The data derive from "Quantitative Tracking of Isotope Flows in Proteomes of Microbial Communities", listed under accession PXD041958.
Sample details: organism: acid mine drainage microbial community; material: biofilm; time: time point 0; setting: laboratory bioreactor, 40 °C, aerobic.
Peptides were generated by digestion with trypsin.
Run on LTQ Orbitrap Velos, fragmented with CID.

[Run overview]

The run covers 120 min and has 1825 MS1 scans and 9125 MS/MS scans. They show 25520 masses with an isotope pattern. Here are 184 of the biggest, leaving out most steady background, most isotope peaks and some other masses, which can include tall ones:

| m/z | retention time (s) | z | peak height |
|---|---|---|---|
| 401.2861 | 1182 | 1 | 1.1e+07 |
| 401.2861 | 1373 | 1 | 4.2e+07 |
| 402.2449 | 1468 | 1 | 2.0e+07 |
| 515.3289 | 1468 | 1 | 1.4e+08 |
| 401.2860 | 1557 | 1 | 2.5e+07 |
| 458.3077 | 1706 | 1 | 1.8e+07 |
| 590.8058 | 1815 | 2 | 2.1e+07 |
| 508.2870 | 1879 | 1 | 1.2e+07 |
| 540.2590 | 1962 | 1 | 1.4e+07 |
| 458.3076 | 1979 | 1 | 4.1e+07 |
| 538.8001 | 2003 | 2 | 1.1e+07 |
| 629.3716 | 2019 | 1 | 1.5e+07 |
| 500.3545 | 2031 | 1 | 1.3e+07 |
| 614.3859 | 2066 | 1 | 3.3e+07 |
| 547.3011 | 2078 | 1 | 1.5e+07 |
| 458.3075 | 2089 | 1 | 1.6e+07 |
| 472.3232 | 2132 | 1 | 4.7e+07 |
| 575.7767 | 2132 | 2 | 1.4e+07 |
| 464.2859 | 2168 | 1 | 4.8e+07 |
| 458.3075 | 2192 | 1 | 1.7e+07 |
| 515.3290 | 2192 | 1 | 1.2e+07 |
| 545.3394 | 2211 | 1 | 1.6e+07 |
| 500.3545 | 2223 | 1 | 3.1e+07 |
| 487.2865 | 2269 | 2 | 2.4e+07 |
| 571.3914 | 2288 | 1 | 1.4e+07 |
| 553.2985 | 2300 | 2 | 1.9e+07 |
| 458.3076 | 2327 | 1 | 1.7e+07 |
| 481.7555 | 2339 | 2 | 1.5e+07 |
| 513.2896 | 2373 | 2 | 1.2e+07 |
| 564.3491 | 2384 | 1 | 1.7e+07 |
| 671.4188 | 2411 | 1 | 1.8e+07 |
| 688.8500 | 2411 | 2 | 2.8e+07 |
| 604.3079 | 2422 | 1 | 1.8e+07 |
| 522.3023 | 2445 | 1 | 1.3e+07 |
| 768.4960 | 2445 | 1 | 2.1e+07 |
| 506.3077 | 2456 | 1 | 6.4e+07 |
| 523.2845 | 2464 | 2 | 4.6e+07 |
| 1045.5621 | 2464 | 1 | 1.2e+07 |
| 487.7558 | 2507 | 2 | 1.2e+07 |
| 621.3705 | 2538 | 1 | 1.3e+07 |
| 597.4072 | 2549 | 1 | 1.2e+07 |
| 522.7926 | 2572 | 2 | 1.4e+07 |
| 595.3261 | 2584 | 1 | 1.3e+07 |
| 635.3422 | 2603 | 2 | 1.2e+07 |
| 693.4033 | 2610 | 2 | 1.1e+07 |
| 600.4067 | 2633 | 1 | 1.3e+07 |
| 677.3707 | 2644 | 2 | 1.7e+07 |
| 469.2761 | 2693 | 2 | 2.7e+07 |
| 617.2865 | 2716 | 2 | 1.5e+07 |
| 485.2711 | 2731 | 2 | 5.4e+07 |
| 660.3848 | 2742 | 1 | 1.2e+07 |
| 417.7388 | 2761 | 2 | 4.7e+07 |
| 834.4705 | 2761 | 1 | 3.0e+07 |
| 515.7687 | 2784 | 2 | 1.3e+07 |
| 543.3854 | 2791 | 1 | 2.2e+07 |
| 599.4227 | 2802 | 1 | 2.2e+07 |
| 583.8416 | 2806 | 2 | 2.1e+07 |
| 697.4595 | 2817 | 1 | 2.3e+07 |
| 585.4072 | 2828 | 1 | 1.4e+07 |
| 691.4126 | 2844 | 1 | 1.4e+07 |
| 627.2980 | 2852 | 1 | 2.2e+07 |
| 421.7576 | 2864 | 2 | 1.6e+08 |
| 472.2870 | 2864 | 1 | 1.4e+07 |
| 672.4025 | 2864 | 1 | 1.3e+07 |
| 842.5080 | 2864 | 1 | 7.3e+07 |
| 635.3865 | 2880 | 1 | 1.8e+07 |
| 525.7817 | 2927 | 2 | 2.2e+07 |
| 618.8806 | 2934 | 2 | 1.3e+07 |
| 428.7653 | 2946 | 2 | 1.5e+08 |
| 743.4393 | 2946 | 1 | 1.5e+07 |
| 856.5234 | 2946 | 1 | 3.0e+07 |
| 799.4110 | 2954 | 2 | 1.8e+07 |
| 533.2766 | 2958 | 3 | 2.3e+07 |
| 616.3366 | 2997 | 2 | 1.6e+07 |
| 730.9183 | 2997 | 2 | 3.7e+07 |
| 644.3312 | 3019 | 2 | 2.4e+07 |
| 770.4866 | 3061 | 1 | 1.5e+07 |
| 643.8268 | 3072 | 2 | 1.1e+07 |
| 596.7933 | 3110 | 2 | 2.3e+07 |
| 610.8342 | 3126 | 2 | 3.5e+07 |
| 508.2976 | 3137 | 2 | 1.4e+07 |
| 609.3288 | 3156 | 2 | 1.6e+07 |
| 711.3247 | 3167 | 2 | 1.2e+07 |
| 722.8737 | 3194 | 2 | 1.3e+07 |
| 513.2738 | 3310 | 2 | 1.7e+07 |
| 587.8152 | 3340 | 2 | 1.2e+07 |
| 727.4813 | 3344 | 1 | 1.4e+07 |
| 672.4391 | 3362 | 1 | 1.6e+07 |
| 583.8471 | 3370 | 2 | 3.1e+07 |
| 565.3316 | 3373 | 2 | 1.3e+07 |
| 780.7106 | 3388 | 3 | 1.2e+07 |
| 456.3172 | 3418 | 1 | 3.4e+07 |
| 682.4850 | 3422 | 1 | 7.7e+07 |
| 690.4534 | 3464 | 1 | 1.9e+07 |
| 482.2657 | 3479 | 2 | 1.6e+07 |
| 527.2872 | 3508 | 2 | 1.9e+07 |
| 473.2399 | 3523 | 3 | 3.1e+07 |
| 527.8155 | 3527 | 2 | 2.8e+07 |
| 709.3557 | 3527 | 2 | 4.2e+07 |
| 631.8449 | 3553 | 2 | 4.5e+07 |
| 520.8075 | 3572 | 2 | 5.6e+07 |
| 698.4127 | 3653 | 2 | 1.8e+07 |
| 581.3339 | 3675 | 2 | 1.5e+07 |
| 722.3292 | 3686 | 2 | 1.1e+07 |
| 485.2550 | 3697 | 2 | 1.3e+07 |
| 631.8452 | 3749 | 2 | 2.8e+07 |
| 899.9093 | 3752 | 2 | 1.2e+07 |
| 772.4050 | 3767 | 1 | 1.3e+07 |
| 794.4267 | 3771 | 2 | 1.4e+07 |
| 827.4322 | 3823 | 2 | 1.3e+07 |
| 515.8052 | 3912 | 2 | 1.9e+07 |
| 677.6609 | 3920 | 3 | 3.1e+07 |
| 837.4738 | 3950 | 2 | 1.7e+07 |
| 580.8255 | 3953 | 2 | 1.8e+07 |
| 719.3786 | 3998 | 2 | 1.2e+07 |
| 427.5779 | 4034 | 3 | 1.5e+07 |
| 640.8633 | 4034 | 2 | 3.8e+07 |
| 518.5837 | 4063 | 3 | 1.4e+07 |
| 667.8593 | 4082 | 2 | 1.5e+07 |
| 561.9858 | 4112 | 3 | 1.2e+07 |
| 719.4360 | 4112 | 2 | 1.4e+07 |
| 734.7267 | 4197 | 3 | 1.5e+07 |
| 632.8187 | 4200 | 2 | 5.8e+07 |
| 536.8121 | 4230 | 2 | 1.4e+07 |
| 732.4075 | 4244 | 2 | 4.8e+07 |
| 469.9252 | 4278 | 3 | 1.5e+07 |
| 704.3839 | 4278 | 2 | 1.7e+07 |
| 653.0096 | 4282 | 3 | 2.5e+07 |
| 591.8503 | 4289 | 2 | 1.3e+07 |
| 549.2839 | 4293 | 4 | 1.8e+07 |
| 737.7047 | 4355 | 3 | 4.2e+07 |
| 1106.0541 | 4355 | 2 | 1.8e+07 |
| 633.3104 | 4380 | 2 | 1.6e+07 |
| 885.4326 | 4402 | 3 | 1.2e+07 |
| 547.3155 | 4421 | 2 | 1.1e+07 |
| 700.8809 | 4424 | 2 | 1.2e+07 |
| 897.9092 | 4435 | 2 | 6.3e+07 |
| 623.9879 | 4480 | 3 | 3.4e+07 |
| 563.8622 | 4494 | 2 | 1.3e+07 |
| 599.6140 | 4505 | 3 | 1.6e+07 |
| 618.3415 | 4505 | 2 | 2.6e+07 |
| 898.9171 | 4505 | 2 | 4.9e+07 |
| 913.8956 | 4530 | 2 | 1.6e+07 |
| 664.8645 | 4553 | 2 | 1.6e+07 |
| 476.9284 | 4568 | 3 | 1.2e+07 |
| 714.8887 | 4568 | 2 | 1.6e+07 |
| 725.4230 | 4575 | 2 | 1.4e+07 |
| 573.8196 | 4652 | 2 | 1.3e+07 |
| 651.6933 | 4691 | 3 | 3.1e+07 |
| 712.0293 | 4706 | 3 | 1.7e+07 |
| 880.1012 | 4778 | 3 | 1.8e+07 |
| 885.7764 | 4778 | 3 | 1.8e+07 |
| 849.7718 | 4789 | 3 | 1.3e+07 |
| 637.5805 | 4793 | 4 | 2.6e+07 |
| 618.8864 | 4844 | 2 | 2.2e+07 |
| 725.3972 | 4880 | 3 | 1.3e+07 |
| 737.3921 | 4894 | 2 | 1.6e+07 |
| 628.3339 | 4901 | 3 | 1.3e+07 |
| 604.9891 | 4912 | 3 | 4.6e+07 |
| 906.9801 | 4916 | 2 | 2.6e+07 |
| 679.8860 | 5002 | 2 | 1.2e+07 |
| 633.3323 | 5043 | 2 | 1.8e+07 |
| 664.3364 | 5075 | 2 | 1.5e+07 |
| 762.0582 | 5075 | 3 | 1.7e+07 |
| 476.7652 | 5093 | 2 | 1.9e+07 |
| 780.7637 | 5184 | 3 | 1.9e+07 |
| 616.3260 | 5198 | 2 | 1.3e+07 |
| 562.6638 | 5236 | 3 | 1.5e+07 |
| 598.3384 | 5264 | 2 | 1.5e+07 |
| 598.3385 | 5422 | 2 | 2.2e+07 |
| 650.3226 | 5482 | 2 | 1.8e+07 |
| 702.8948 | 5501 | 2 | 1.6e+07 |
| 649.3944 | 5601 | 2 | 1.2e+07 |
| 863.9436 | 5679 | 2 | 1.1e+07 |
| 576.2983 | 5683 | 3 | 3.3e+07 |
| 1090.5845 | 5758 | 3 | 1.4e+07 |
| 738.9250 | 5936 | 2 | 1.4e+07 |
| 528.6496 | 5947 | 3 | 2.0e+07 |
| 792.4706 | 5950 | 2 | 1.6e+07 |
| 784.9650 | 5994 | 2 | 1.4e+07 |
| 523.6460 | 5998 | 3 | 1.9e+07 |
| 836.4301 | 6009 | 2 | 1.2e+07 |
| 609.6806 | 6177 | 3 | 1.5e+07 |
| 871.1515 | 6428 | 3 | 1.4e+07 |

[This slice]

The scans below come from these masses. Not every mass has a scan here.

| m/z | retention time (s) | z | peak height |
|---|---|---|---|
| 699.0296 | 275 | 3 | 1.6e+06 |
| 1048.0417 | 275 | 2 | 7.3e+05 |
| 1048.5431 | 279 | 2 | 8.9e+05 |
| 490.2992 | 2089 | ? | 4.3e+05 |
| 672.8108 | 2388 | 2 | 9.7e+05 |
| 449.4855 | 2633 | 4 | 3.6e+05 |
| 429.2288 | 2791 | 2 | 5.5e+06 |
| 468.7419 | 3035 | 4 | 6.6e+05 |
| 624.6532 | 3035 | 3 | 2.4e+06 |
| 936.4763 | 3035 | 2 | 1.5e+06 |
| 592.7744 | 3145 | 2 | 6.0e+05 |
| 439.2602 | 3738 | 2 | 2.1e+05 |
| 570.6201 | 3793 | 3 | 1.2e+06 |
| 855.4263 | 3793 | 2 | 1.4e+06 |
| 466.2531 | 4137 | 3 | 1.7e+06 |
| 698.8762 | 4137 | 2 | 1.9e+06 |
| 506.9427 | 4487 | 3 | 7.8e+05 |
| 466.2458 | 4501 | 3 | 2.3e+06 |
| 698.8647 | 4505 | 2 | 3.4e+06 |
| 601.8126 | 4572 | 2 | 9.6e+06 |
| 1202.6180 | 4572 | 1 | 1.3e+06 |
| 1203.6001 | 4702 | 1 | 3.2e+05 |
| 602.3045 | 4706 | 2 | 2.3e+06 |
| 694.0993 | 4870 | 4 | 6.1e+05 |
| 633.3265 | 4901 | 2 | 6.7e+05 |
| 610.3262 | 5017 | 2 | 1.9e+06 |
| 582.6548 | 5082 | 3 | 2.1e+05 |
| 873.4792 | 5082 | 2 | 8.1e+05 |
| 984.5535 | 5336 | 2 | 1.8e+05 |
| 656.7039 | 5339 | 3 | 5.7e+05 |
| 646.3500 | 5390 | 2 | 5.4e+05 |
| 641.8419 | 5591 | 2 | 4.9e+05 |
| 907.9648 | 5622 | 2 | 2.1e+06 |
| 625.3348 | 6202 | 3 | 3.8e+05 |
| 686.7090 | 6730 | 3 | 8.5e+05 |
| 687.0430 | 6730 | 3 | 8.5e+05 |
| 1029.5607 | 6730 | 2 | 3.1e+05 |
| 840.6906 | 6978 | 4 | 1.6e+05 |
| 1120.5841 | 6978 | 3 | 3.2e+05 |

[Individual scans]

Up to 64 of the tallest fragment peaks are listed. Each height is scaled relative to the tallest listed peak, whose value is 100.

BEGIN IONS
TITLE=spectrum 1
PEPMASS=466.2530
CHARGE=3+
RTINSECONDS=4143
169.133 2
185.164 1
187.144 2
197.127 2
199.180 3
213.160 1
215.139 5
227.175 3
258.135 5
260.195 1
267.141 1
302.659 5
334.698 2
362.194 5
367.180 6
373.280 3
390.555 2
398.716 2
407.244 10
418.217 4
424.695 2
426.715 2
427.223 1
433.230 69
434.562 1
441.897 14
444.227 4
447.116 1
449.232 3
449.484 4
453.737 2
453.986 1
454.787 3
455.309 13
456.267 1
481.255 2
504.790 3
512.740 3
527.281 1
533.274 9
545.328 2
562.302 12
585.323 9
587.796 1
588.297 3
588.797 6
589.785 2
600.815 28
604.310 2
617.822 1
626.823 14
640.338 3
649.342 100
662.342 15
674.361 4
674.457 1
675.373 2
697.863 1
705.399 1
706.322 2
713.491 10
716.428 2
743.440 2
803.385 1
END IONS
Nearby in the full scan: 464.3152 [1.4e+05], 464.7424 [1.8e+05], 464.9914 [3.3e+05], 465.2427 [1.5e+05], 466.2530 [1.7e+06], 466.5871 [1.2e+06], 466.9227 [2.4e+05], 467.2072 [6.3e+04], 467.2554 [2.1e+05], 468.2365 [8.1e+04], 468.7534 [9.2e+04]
Shortlist:
1. VPFHLQ[Deamidated]EGDIIK	0.95
Matched peaks: y11^2+ = 649.342, y11^3+ = 433.230, y10^2+ = 600.815, b6^2+ = 362.194, b9^2+ = 512.740, y11-H2O^2+ = 640.338, y3 = 373.280, b2 = 197.127, b7^2+ = 426.715, y5 = 545.328, b4 = 481.255, y3^2+ = 187.144, a2 = 169.133, y9^2+ = 527.281, y2 = 260.195

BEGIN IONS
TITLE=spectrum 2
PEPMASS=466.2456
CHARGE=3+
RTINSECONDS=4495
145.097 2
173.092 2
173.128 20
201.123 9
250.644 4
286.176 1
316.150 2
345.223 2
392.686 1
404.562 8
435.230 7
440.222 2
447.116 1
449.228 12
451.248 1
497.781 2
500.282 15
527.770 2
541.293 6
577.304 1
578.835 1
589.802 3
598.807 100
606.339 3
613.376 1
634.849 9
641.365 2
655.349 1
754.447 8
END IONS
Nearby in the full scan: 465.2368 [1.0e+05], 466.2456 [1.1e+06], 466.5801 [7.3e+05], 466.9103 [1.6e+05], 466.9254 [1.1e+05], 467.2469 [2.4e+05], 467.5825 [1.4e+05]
Shortlist:
1. SLDSMHILPLDR	0.99
Matched peaks: y10^2+ = 598.807, a2 = 173.128, y4 = 500.282, b8^2+ = 449.228, b2 = 201.123, y9^2+ = 541.293, y4^2+ = 250.644, y10-H2O^2+ = 589.802, b8-H2O^2+ = 440.222, b3 = 316.150, y8^2+ = 497.781, y11^2+ = 655.349, b7^2+ = 392.686

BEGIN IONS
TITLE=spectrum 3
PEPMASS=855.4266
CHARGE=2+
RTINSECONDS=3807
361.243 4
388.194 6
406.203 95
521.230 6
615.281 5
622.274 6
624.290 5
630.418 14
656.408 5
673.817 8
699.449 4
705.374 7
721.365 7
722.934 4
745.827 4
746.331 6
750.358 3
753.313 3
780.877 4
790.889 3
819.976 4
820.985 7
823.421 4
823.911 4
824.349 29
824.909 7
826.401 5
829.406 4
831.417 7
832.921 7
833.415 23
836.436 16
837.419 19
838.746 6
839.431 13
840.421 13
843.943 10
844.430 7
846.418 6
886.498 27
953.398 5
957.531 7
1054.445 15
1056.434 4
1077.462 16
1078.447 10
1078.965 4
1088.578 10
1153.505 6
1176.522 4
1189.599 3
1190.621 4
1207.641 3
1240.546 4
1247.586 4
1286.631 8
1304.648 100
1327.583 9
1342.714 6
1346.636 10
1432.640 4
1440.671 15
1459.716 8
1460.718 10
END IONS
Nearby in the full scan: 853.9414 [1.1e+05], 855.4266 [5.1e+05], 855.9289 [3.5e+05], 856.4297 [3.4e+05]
Shortlist:
1. LRISSVTEAMTDSSGR	0.99
Matched peaks: b12 = 1304.648, y4 = 406.203, y8 = 824.349, b8 = 886.498, y10 = 1054.445, y14 = 1440.671, b14-H2O = 1460.718, b10 = 1088.578, y13 = 1327.583, b12-H2O = 1286.631, b9 = 957.531, y6 = 622.274, y4-H2O = 388.194, y11 = 1153.505, parent-H2O^2+ = 846.418, y5 = 521.230, y9 = 953.398, b6 = 656.408, y12 = 1240.546, y7 = 753.313

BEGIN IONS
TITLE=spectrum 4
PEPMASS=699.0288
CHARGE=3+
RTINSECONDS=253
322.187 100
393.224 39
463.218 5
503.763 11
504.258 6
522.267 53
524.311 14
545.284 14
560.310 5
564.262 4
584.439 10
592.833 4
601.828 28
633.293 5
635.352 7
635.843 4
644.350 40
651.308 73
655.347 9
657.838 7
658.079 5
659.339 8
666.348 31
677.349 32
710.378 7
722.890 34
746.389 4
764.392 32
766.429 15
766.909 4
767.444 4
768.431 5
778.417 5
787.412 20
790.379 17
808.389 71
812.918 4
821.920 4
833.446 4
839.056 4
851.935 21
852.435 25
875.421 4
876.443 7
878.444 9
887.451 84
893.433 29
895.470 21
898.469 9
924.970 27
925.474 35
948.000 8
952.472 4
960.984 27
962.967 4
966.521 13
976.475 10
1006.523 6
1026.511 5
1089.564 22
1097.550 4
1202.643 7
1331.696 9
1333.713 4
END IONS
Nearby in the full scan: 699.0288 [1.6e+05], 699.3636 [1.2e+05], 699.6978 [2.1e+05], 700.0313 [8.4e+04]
Shortlist:
1. FVSETLMPALLELEEAFR	0.99
Matched peaks: y2 = 322.187, y5 = 651.308, b7 = 808.389, y4 = 522.267, y11^2+ = 644.350, y3 = 393.224, y16^2+ 13C = 925.474, b6 = 677.349, y6 = 764.392, y7 = 893.433, y16^2+ = 924.970, b10 = 1089.564, b7-H2O = 790.379, y8^2+ = 503.763, b9 = 976.475, b12 = 1331.696, b6-H2O = 659.339, b11 = 1202.643, y4-H2O = 504.258, y8 = 1006.523, y9^2+ = 560.310, b4 = 463.218, y5-H2O = 633.293, b5 = 564.262, y7-H2O = 875.421, y6-H2O = 746.389

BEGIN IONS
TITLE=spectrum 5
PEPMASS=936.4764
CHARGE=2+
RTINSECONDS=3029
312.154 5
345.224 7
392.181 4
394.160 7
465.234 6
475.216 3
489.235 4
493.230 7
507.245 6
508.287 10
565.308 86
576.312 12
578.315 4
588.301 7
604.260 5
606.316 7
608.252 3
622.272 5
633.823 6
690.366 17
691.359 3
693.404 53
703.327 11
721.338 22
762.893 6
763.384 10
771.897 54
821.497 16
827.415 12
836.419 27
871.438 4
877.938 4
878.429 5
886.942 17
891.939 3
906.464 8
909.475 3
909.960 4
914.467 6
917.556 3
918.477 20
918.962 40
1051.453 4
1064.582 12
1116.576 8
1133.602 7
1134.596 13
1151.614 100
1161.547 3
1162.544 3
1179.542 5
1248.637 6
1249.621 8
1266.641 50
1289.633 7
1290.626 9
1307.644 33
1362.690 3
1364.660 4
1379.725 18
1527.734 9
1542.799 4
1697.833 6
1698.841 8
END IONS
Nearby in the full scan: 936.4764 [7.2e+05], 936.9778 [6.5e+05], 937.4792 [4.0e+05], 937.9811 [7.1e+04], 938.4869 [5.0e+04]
Shortlist:
1. VTEYLDSENKKGYGLR	0.99
Matched peaks: y10 = 1151.614, y5 = 565.308, y13^2+ = 771.897, y6 = 693.404, y11 = 1266.641, b11 = 1307.644, y14^2+ = 836.419, b6 = 721.338, y12 = 1379.725, y15^2+ = 886.942, y12^2+ = 690.366, y7 = 821.497, y10-NH3 = 1134.596, y10^2+ = 576.312, y9 = 1064.582, y14-H2O^2+ = 827.415, b6-H2O = 703.327, y13-NH3^2+ = 763.384, y4 = 508.287, b13 = 1527.734, b11-NH3 = 1290.626, y11-NH3 = 1249.621, b15 13C = 1698.841, y3 = 345.224, b5 = 606.316, int TEY = 394.160, y10-H2O = 1133.602, b11-H2O = 1289.633, b4 = 493.230, b5-H2O = 588.301, y11^2+ = 633.823, b15 = 1697.833, y13-H2O^2+ = 762.893, int TEYL = 507.245, y11-H2O = 1248.637, a4 = 465.234, b3-H2O = 312.154, b10 = 1179.542, y15-NH3^2+ = 878.429, int YLD = 392.181, y13 = 1542.799, b12 = 1364.660, a5 = 578.315, b9 = 1051.453, y15-H2O^2+ = 877.938, b10-H2O 13C = 1162.544, y12-NH3 = 1362.690, b4-H2O = 475.216, b10-H2O = 1161.547

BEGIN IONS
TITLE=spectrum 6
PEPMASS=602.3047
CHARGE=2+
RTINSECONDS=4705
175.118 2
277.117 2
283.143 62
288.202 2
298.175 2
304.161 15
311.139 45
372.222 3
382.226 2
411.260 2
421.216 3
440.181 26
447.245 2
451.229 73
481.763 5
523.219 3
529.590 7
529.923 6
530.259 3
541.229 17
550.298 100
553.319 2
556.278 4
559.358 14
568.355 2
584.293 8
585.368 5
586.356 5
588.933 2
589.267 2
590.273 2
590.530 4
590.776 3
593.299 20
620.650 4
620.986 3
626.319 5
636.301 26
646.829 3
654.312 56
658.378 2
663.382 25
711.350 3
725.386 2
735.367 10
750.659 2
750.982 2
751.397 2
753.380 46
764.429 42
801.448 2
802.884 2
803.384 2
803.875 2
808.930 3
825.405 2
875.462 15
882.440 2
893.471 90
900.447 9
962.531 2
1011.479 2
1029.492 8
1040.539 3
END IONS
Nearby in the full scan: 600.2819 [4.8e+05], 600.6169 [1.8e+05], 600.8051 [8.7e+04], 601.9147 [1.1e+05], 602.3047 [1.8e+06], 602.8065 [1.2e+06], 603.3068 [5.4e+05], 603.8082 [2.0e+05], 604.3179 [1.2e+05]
Shortlist:
1. YFETLVFQ[Deamidated]R	0.99
Matched peaks: y4 = 550.298, y7 = 893.471, y3 = 451.229, a2 = 283.143, b5 = 654.312, b6 = 753.380, b2 = 311.139, y6 = 764.429, b5-H2O = 636.301, b3 = 440.181, y5 = 663.382, parent-H2O^2+ = 593.299, b4 = 541.229, y7-H2O = 875.462, y2 = 304.161, b6-H2O = 735.367, b7 = 900.447, b8 = 1029.492, a5 = 626.319, b4-H2O = 523.219, y8 = 1040.539, b7-H2O = 882.440, a6 = 725.386, b8-H2O = 1011.479, y1 = 175.118, int FE = 277.117

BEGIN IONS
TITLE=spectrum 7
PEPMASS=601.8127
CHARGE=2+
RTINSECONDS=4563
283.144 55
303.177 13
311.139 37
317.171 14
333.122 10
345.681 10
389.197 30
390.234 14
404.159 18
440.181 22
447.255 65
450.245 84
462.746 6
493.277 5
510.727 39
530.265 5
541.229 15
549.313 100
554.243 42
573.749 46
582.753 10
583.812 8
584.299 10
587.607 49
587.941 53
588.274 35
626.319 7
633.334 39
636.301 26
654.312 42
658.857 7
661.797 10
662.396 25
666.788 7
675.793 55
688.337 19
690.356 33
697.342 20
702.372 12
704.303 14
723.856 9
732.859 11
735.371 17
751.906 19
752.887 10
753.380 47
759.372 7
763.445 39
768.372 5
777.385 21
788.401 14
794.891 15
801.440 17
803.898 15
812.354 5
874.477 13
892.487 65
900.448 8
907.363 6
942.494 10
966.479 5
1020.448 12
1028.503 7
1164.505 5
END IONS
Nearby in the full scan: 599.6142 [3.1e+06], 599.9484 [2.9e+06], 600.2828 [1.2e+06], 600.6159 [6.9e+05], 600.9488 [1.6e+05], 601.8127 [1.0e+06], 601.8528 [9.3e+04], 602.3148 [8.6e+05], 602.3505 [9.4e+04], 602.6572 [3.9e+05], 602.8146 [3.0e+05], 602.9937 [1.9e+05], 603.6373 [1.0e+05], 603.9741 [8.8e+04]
Against scan 6, the neutral mass is about 0.98 Da lighter. Recurring here: scan 6's b2, b3, b4, b5, b6 and b7. Shifted by that mass: that scan's b8 to 1028.503, y2 to 303.177, y3 to 450.245, y4 to 549.313, y5 to 662.396.
Shortlist:
1. YFETLVFQR	0.99
Matched peaks: y4 = 549.313, y3 = 450.245, y7 = 892.487, a2 = 283.144, b6 = 753.380, b5 = 654.312, y6 = 763.445, b2 = 311.139, b5-H2O = 636.301, y5 = 662.396, b3 = 440.181, b6-H2O = 735.371, b4 = 541.229, y7-H2O = 874.477, y2 = 303.177, b7 = 900.448, a5 = 626.319, b8 = 1028.503

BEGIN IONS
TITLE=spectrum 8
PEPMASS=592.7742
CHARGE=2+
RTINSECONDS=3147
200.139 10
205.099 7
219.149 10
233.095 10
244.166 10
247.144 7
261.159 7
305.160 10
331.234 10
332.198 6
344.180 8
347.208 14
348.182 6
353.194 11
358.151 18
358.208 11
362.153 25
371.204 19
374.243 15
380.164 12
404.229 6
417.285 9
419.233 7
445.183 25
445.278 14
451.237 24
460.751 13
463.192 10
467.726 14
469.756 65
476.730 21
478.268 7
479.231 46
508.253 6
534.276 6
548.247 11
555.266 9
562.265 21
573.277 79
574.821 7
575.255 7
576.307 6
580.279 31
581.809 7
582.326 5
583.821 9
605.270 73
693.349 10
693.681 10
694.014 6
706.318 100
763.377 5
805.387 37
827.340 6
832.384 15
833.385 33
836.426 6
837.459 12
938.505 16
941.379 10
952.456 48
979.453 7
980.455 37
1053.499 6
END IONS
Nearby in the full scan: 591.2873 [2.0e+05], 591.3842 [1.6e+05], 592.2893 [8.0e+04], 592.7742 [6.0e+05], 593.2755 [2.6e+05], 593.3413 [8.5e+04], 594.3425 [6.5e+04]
Shortlist:
1. MTFVTGCSNPK	0.99
Matched peaks: y7 = 706.318, y6 = 605.270, y9 = 952.456, b4 = 479.231, y8 = 805.387, b5 = 580.279, b3-H2O = 362.153, a4 = 451.237, y9^2+ = 476.730, b5-H2O = 562.265, y9-H2O^2+ = 467.726, b3 = 380.164, y5 = 548.247, y3 = 358.208, b2 = 233.095, y2 = 244.166, b9 = 941.379, int FV-CO = 219.149, int FV = 247.144, a2 = 205.099, b8 = 827.340, y10 = 1053.499

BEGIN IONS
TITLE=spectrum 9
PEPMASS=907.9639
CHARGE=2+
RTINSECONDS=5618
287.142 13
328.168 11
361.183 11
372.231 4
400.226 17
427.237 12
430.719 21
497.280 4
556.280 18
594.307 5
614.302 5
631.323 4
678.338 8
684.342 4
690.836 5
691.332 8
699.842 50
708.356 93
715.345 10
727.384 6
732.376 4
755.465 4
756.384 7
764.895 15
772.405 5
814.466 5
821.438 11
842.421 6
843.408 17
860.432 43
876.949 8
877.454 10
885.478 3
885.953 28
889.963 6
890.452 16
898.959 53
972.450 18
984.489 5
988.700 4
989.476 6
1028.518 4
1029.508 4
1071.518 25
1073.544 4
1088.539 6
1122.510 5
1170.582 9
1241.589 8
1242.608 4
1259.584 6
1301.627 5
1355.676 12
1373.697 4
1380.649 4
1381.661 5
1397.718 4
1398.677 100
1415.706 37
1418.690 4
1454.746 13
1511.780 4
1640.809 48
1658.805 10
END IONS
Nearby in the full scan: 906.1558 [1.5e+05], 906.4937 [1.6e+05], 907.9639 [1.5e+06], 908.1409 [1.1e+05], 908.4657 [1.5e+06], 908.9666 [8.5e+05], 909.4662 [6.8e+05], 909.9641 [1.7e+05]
Shortlist:
1. [Acetyl]-MLIPMVVEQTNRGER	0.99
Matched peaks: y12-NH3 = 1398.677, y12^2+ = 708.356, parent-H2O^2+ = 898.959, y12-NH3^2+ = 699.842, b14 = 1640.809, y7 = 860.432, y12 = 1415.706, y9-NH3 = 1071.518, y7^2+ = 430.719, y8-NH3 = 972.450, int PMVVE = 556.280, b3 = 400.226, y7-NH3 = 843.408, y13^2+ = 764.895, b2 = 287.142, b12 = 1454.746, int PMVV = 427.237, int PMV = 328.168, y3 = 361.183, y14^2+ = 821.438, y6-NH3 = 715.345, y10-NH3 = 1170.582, b13^2+ = 756.384, b6 = 727.384, y7-H2O = 842.421, y9 = 1088.539, y8 = 989.476, y10^2+ = 594.307, y5-NH3 = 614.302, y11-NH3 = 1301.627, b13 = 1511.780, y5 = 631.323, b4 = 497.280, y6 = 732.376, a3 = 372.231

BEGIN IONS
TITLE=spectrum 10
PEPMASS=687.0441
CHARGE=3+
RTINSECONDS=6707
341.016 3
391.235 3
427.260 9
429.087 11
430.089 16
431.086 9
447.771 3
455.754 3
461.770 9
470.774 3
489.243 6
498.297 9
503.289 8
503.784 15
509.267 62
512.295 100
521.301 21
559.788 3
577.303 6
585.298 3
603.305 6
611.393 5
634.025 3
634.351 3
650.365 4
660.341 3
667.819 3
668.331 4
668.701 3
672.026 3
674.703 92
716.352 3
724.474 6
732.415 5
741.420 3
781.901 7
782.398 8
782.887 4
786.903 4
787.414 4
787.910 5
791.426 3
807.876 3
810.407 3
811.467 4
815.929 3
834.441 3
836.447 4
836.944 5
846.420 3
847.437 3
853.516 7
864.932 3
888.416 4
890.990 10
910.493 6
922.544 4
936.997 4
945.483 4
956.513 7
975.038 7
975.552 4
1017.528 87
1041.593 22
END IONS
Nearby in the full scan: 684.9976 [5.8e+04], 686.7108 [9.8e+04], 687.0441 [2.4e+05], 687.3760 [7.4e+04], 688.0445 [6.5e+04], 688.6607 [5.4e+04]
Shortlist:
1. RLIDIIESTPETIDALMK selected as M+1	0.99
Matched peaks: b9-H2O^2+ = 512.295, y9 = 1017.528, y9^2+ = 509.267, b9 = 1041.593, b9^2+ = 521.301, b16^2+ = 890.990, b4 = 498.297, b7^2+ = 427.260, b8-H2O^2+ = 461.770, b17^2+ = 956.513, b7 = 853.516, y11^2+ = 603.305, y5 = 577.303, b6 = 724.474, b5 = 611.393, b13-H2O^2+ = 732.415, b8-H2O = 922.544, y10^2+ = 559.788, b15^2+ = 834.441, b8^2+ = 470.774, y3 = 391.235, b13^2+ = 741.420, y7 = 791.426, y12^2+ = 667.819, b11^2+ = 634.351

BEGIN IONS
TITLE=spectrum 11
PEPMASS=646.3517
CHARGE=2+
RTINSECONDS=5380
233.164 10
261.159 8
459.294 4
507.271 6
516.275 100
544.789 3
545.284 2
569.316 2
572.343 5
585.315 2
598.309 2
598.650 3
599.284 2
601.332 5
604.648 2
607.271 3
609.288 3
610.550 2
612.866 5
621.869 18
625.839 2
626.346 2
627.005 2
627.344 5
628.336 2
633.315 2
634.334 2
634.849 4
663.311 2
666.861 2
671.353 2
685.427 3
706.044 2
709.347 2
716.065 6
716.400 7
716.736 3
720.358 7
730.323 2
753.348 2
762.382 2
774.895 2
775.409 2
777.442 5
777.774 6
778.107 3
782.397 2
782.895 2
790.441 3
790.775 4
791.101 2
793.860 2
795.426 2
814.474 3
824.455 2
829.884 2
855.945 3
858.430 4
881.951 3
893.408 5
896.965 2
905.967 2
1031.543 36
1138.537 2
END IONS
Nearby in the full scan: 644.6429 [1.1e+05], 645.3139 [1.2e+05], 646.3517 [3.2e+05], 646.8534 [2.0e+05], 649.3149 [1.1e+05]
Shortlist: unknown

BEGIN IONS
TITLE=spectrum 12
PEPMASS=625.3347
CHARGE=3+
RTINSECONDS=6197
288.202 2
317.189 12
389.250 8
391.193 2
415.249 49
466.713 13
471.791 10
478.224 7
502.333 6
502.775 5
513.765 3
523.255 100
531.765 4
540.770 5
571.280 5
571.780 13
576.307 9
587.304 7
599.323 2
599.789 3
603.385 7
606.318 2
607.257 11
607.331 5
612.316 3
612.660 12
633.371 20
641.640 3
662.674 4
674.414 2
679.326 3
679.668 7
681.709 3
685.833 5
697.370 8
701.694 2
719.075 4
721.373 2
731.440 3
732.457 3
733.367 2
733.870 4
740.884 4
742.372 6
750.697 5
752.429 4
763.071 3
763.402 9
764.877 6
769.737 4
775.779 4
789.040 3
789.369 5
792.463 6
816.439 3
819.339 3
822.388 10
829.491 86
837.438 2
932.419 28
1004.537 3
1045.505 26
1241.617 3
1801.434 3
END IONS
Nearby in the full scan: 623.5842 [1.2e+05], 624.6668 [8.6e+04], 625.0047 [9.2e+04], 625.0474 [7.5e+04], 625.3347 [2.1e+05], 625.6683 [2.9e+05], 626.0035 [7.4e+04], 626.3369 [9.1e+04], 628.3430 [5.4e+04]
Shortlist:
1. VMAGMQ[Deamidated]EALLPVPFLTR	0.80
Matched peaks: y7 = 829.491, y7^2+ = 415.249, b9 = 932.419, b10 = 1045.505, y5 = 633.371, y5^2+ = 317.189, y8^2+ = 471.791, y3 = 389.250, b8 = 819.339, b12 = 1241.617

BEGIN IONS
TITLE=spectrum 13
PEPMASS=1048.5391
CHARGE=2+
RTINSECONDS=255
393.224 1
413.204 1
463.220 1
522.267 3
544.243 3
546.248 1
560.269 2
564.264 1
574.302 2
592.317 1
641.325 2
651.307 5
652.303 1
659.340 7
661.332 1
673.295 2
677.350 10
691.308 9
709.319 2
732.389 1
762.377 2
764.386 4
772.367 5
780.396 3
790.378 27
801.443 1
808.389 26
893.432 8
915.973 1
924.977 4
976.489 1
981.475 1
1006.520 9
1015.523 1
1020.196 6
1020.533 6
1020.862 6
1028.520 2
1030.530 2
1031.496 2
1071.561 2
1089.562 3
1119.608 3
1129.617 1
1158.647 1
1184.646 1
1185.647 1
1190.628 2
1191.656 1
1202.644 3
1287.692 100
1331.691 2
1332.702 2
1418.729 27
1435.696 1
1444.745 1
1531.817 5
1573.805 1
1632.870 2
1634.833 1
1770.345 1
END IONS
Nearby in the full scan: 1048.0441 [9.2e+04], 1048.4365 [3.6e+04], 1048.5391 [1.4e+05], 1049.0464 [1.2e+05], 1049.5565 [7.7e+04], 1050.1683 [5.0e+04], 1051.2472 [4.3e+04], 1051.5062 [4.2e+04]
Shortlist:
1. FVSETLMPALLELEEAFR selected as M+1	0.99
Matched peaks: y11 = 1287.692, y12 = 1418.729, b7-H2O = 790.378, b7 = 808.389, b6 = 677.350, y8 = 1006.520, y7 = 893.432, b6-H2O = 659.340, y13 = 1531.817, y5 = 651.307, y6 = 764.386, y16^2+ = 924.977, y4 = 522.267, a7 = 780.396, y9 = 1119.608, b11 = 1202.644, b10 = 1089.562, y14 = 1632.870, b10-H2O = 1071.561, b12 13C = 1332.702, b12 = 1331.691, y10 = 1190.628, b5 = 564.264, b9 = 976.489, b11-H2O 13C = 1185.647, b14 = 1573.805, y3 = 393.224, b11-H2O = 1184.646, b5-H2O = 546.248, y16-H2O^2+ = 915.973, b4 = 463.220

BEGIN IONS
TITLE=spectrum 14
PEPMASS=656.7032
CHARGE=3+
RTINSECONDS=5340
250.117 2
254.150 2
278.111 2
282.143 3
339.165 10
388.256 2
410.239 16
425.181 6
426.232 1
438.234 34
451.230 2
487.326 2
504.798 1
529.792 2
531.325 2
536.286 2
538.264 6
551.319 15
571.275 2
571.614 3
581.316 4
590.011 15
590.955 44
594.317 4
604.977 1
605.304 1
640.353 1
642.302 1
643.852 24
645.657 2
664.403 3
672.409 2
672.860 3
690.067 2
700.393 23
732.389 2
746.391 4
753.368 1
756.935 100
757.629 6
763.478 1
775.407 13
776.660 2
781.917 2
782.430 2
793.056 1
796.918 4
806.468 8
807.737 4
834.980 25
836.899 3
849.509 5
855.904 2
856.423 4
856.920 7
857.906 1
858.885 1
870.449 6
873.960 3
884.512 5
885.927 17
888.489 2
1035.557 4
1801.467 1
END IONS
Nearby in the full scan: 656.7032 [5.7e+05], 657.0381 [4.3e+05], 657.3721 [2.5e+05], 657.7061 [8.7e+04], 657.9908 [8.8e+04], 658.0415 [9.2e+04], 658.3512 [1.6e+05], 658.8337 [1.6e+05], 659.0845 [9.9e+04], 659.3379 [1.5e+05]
Shortlist:
1. EAVGVLIVQ[Deamidated]EEKNAVGALK	0.98
Matched peaks: y14^2+ = 756.935, b5-H2O = 438.234, y16^2+ = 834.980, y12^2+ = 643.852, y13^2+ = 700.393, b6-H2O = 551.319, y17^3+ = 590.011, b4-H2O = 339.165, y15^2+ = 806.468, y17^2+ = 884.512, y11^2+ = 594.317, b7-H2O = 664.403, b3-H2O = 282.143, y4 = 388.256, y10^2+ = 529.792, y5 = 487.326, y7 = 672.409, b14-H2O^2+ = 732.389, b15-H2O^2+ = 781.917, b8-H2O = 763.478

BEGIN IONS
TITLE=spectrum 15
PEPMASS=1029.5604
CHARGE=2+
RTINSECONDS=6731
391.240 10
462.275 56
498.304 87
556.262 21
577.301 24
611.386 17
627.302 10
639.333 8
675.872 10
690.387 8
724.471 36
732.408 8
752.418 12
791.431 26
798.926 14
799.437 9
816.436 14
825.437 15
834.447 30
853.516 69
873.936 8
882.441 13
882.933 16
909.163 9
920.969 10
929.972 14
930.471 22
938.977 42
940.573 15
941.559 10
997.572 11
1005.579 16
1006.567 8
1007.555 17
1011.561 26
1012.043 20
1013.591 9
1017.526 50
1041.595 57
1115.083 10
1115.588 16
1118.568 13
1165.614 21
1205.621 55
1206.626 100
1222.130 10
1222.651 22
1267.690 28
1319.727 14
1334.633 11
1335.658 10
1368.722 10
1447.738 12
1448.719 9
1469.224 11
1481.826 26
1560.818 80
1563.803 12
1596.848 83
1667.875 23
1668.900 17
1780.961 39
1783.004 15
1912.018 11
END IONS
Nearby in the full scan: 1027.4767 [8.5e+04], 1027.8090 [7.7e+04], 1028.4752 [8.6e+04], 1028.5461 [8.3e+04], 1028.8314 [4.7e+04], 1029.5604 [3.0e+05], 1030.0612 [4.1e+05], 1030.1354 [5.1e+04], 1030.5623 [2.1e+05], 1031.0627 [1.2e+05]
Shortlist:
1. RLIDIIESTPETIDALMK	0.99
Matched peaks: b4 = 498.304, b14 = 1596.848, y14 = 1560.818, b7 = 853.516, b9 = 1041.595, y4 = 462.275, y11 = 1205.621, y9 = 1017.526, b16 = 1780.961, b6 = 724.471, b15^2+ = 834.447, b11 = 1267.690, b13 = 1481.826, y7 = 791.431, y5 = 577.301, b15 = 1667.875, int PETID = 556.262, b5 = 611.386, b15-H2O^2+ = 825.437, b14^2+ = 798.926, y10 = 1118.568, y13 = 1447.738, y12 = 1334.633, b17 = 1912.018, b12 = 1368.722, y3 = 391.240, int PETIDA = 627.302, b12-H2O^2+ = 675.872, b13-H2O^2+ = 732.408, y6 = 690.387

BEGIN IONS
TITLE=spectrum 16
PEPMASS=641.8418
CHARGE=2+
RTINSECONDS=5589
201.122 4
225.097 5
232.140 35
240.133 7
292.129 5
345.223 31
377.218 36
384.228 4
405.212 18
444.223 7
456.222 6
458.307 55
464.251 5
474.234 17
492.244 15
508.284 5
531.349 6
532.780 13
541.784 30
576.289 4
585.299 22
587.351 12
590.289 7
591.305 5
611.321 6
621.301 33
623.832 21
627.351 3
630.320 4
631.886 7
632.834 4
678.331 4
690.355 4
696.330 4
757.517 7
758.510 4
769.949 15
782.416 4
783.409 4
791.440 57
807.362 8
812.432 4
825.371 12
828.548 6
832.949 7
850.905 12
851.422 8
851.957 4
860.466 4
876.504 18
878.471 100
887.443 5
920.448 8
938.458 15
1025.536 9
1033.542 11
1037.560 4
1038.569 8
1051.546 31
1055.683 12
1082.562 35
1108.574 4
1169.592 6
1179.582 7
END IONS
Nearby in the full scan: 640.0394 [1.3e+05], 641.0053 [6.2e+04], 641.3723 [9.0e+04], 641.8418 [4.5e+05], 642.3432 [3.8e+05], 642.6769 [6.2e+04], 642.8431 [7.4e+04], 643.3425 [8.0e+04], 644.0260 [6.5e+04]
Shortlist:
1. LSGFSFGELLGR	0.99
Matched peaks: y8 = 878.471, y7 = 791.440, y4 = 458.307, a4 = 377.218, y2 = 232.140, y10 = 1082.562, b6-H2O = 621.301, b10 = 1051.546, y3 = 345.223, y10^2+ = 541.784, y11^2+ = 585.299, b4 = 405.212, b5-H2O = 474.234, b5 = 492.244, b9 = 938.458, y10-H2O^2+ = 532.780, b8 = 825.371, y5 = 587.351, b10-H2O = 1033.542, y9 = 1025.536, b8-H2O = 807.362, b9-H2O = 920.448, b3-H2O = 240.133, y11 = 1169.592, a5 = 464.251, int SGF = 292.129, b2 = 201.122, parent-H2O^2+ = 632.834, b7 = 696.330, y11-H2O^2+ = 576.289, y8-H2O = 860.466, b11 = 1108.574, y6-NH3 = 627.351

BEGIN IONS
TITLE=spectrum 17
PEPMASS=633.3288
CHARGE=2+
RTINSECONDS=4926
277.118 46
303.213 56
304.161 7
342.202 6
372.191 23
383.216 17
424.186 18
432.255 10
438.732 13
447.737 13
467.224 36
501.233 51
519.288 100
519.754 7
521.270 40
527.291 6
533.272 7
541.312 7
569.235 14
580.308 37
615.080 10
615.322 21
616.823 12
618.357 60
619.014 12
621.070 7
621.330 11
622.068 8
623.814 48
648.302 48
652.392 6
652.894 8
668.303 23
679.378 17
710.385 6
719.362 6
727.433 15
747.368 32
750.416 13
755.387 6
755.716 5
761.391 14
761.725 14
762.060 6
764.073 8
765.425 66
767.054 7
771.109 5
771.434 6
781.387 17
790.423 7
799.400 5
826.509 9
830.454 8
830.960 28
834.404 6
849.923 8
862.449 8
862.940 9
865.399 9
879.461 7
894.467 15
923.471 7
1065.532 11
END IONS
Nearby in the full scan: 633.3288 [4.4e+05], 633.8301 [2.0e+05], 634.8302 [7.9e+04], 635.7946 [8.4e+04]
Shortlist:
1. [Gln->pyro-Glu]-QIFEFVSEKR	0.99
Matched peaks: y4 = 519.288, y6 = 765.425, y5 = 618.357, y2 = 303.213, b4 = 501.233, b5 = 648.302, int FE = 277.118, y8^2+ = 521.270, b6 = 747.368, b3 = 372.191, int FEF = 424.186, y6^2+ = 383.216, y7 = 894.467, y7^2+ = 447.737, y7-H2O^2+ = 438.732, y3 = 432.255, b7 = 834.404

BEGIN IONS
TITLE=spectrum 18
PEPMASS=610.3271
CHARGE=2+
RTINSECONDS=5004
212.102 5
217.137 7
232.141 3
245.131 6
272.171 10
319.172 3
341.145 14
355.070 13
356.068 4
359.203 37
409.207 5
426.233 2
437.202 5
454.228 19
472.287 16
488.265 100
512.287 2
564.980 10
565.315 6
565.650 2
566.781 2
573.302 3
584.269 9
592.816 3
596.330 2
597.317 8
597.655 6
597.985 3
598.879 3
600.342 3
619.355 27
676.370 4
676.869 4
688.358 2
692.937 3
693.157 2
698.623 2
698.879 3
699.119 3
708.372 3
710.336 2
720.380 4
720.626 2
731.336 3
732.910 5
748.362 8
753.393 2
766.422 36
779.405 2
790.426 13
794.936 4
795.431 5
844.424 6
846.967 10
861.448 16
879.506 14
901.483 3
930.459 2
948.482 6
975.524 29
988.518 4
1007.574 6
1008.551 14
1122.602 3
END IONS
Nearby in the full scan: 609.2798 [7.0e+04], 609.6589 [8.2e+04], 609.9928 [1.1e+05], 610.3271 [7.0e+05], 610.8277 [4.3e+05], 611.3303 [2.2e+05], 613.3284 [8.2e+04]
Shortlist:
1. MIPVAEFISGR	0.95
Matched peaks: y9^2+ = 488.265, y9 = 975.524, y8-NH3 = 861.448, a2 = 217.137, b2 = 245.131, b9 = 988.518, b8 = 901.483, y6 = 708.372, y3 = 319.172, y2 = 232.141, b5 = 512.287, y7 = 779.405

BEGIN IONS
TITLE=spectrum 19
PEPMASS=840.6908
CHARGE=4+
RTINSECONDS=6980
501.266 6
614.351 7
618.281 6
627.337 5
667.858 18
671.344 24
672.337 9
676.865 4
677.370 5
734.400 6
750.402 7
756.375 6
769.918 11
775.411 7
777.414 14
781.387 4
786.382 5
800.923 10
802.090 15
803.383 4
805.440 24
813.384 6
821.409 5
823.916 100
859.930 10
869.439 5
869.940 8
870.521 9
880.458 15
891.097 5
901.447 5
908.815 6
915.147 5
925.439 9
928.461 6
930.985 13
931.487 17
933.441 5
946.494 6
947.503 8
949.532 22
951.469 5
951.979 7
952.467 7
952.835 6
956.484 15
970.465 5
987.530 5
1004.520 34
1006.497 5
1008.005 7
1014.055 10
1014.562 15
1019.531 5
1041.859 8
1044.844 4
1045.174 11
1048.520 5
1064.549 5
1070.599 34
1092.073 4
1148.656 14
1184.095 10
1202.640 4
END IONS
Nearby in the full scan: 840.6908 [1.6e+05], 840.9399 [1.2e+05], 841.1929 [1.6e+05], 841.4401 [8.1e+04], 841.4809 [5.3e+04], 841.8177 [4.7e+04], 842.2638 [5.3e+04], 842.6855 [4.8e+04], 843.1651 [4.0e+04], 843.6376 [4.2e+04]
Shortlist:
1. AVDAFNPAAVPVTVFTLPEAAWVGLVPDEAHR	0.90
Matched peaks: y15^2+ = 823.916, y18^2+ = 1004.520, y17^2+ 13C = 931.487, b10 = 956.484, y16^2+ = 880.458, y22^3+ = 802.090, y17^2+ = 930.985, y27^3+ = 952.835, b6 = 618.281, b8 = 786.382, y22^2+ = 1202.640

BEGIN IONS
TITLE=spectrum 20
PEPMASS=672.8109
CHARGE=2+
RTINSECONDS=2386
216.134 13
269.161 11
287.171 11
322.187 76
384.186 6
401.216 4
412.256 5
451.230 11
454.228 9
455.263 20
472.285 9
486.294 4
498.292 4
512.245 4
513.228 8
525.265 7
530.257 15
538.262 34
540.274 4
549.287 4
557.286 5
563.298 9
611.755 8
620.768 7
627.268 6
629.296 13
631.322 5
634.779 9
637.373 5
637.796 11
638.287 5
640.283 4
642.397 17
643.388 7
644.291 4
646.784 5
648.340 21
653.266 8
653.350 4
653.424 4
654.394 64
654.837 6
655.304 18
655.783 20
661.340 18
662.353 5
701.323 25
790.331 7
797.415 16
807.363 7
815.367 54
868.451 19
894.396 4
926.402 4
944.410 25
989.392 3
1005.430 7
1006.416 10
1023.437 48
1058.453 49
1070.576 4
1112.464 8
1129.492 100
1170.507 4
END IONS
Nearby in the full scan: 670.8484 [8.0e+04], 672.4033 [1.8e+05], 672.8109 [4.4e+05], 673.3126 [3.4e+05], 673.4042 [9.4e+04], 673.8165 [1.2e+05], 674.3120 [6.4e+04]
Shortlist:
1. SKANQ[Deamidated]NYSEFR	0.99
Matched peaks: y9 = 1129.492, y2 = 322.187, y6 = 815.367, y8 = 1058.453, b9 = 1023.437, y4 = 538.262, y5 = 701.323, y7 = 944.410, b5 = 530.257, b2 = 216.134, y10^2+ = 629.296, b3 = 287.171, y3 = 451.230, b3-H2O = 269.161, b9-NH3 = 1006.416, y9-NH3 = 1112.464, b5-NH3 = 513.228, b9-H2O = 1005.430, b7 = 807.363, b7-NH3 = 790.331, b4-NH3 = 384.186, b6-NH3 = 627.268, b4 = 401.216, b5-H2O = 512.245, y7-H2O = 926.402, b8 = 894.396, b10 = 1170.507

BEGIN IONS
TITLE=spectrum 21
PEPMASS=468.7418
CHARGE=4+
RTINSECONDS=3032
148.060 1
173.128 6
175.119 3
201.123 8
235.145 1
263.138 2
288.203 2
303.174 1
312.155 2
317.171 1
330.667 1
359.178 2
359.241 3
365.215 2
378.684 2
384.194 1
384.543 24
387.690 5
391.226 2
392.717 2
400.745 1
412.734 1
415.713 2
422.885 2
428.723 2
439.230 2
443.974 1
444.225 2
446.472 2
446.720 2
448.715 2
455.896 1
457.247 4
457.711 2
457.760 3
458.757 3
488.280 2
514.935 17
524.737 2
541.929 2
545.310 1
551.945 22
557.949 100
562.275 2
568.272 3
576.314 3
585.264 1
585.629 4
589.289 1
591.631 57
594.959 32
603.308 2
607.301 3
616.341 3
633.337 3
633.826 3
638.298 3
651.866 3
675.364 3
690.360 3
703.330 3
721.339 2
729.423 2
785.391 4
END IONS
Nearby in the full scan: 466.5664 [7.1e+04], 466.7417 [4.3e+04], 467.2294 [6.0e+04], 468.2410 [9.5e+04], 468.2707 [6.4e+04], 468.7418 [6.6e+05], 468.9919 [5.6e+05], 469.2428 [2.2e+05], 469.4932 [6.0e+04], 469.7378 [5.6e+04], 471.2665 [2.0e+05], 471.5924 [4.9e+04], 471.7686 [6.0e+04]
Same neutral mass as scan 5, in a different charge state and at about the same time. Shared peaks include that scan's b6, y10^2+, y11^2+ and y12^2+.
Shortlist:
1. VTEYLDSENKKGYGLR	0.98
Matched peaks: y14^3+ = 557.949, y15^3+ = 591.631, y10^3+ = 384.543, y13^3+ = 514.935, b2 = 201.123, a2 = 173.128, y10^2+ = 576.314, b6-H2O = 703.330, y12^2+ = 690.360, y11^2+ = 633.826, y1 = 175.119, b3-H2O = 312.155, y2 = 288.203, y11^3+ = 422.885, y15^4+ 13C = 444.225, b6 = 721.339, y15^4+ = 443.974

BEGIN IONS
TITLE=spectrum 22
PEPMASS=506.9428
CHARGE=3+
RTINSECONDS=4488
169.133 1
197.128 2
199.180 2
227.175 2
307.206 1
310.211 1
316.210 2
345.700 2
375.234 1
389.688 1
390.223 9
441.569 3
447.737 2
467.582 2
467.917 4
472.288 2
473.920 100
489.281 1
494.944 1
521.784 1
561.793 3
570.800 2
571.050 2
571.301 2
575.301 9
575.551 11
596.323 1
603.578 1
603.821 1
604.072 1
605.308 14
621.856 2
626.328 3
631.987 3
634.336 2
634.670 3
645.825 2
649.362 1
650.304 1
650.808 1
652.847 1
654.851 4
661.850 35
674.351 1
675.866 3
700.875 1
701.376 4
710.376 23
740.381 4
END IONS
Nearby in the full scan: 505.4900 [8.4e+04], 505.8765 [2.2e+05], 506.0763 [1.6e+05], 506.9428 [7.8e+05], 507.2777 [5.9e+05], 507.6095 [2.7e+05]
Shortlist:
1. VPLSIDDFESLRK	0.99
Matched peaks: y12^3+ = 473.920, y11^2+ = 661.850, y12^2+ = 710.376, y10^2+ = 605.308, y6^2+ = 390.223, b7 = 740.381, y12-H2O^2+ = 701.376, y11^3+ = 441.569, y9^2+ = 561.793, y7^2+ = 447.737, b2 = 197.128, a2 = 169.133, y11-H2O^2+ = 652.847, b3 = 310.211

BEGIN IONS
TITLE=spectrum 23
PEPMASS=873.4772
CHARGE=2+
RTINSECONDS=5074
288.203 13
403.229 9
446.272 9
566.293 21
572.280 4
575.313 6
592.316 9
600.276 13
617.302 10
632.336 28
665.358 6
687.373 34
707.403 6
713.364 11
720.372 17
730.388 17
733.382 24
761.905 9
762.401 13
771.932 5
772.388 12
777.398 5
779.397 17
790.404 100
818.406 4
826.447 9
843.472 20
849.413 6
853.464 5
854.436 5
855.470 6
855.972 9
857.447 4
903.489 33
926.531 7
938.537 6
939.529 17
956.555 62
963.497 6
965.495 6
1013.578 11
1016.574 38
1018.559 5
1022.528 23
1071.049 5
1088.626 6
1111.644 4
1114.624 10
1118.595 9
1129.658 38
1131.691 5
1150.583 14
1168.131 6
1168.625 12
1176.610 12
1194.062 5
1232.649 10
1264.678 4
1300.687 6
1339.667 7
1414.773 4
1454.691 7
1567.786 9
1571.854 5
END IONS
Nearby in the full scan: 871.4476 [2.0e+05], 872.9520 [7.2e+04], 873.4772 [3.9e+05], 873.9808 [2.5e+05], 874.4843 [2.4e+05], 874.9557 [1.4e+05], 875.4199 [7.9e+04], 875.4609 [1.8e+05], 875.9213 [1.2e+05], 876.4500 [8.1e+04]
Shortlist:
1. GFQNGIILLGTGESAIR	0.99
Matched peaks: y8 = 790.404, b9 = 956.555, y10 = 1016.574, y11 = 1129.658, y9 = 903.489, y6 = 632.336, y7 = 733.382, b8 = 843.472, b7 = 730.388, b9-NH3 = 939.529, b6-NH3 = 600.276, y2 = 288.203, y8-H2O = 772.388, b7-NH3 = 713.364, b10 = 1013.578, b6 = 617.302, b11 = 1114.624, y4 = 446.272, b8-NH3 = 826.447, y5 = 575.313, b13 = 1300.687, y14^2+ = 707.403, b9-H2O = 938.537, b16 = 1571.854, y11-H2O = 1111.644

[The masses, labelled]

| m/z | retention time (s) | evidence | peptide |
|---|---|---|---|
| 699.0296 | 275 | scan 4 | FVSETLMPALLELEEAFR |
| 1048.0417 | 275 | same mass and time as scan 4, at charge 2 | FVSETLMPALLELEEAFR |
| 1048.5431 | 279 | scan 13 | FVSETLMPALLELEEAFR selected as M+1 |
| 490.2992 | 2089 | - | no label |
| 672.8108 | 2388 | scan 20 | SKANQ[Deamidated]NYSEFR |
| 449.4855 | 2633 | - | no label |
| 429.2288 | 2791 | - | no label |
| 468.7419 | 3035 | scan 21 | VTEYLDSENKKGYGLR |
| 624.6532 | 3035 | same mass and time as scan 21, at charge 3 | VTEYLDSENKKGYGLR |
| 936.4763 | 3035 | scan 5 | VTEYLDSENKKGYGLR |
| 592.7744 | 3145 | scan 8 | MTFVTGCSNPK |
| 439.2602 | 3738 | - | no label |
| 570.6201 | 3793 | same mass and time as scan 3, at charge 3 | LRISSVTEAMTDSSGR |
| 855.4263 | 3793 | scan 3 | LRISSVTEAMTDSSGR |
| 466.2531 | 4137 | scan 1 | VPFHLQ[Deamidated]EGDIIK |
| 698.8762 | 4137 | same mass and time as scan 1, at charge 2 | VPFHLQ[Deamidated]EGDIIK |
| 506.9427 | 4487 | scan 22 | VPLSIDDFESLRK |
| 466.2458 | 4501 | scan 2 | SLDSMHILPLDR |
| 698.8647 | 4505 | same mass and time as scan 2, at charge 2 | SLDSMHILPLDR |
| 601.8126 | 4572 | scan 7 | YFETLVFQR |
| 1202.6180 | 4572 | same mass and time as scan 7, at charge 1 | YFETLVFQR |
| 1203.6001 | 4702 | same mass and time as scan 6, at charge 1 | YFETLVFQ[Deamidated]R |
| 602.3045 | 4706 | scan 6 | YFETLVFQ[Deamidated]R |
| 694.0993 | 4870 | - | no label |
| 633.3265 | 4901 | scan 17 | [Gln->pyro-Glu]-QIFEFVSEKR |
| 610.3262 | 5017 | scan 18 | MIPVAEFISGR |
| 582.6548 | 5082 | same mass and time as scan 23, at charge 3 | GFQNGIILLGTGESAIR |
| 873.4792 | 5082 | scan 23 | GFQNGIILLGTGESAIR |
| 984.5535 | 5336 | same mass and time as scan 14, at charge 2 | EAVGVLIVQ[Deamidated]EEKNAVGALK |
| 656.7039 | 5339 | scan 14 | EAVGVLIVQ[Deamidated]EEKNAVGALK |
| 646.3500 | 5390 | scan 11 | no label |
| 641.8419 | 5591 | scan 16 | LSGFSFGELLGR |
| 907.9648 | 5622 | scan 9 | [Acetyl]-MLIPMVVEQTNRGER |
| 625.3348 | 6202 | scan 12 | VMAGMQ[Deamidated]EALLPVPFLTR (uncertain) |
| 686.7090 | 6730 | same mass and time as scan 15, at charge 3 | RLIDIIESTPETIDALMK |
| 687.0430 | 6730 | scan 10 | RLIDIIESTPETIDALMK selected as M+1 |
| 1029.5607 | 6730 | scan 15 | RLIDIIESTPETIDALMK |
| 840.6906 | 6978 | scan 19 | AVDAFNPAAVPVTVFTLPEAAWVGLVPDEAHR |
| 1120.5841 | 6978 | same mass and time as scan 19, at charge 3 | AVDAFNPAAVPVTVFTLPEAAWVGLVPDEAHR |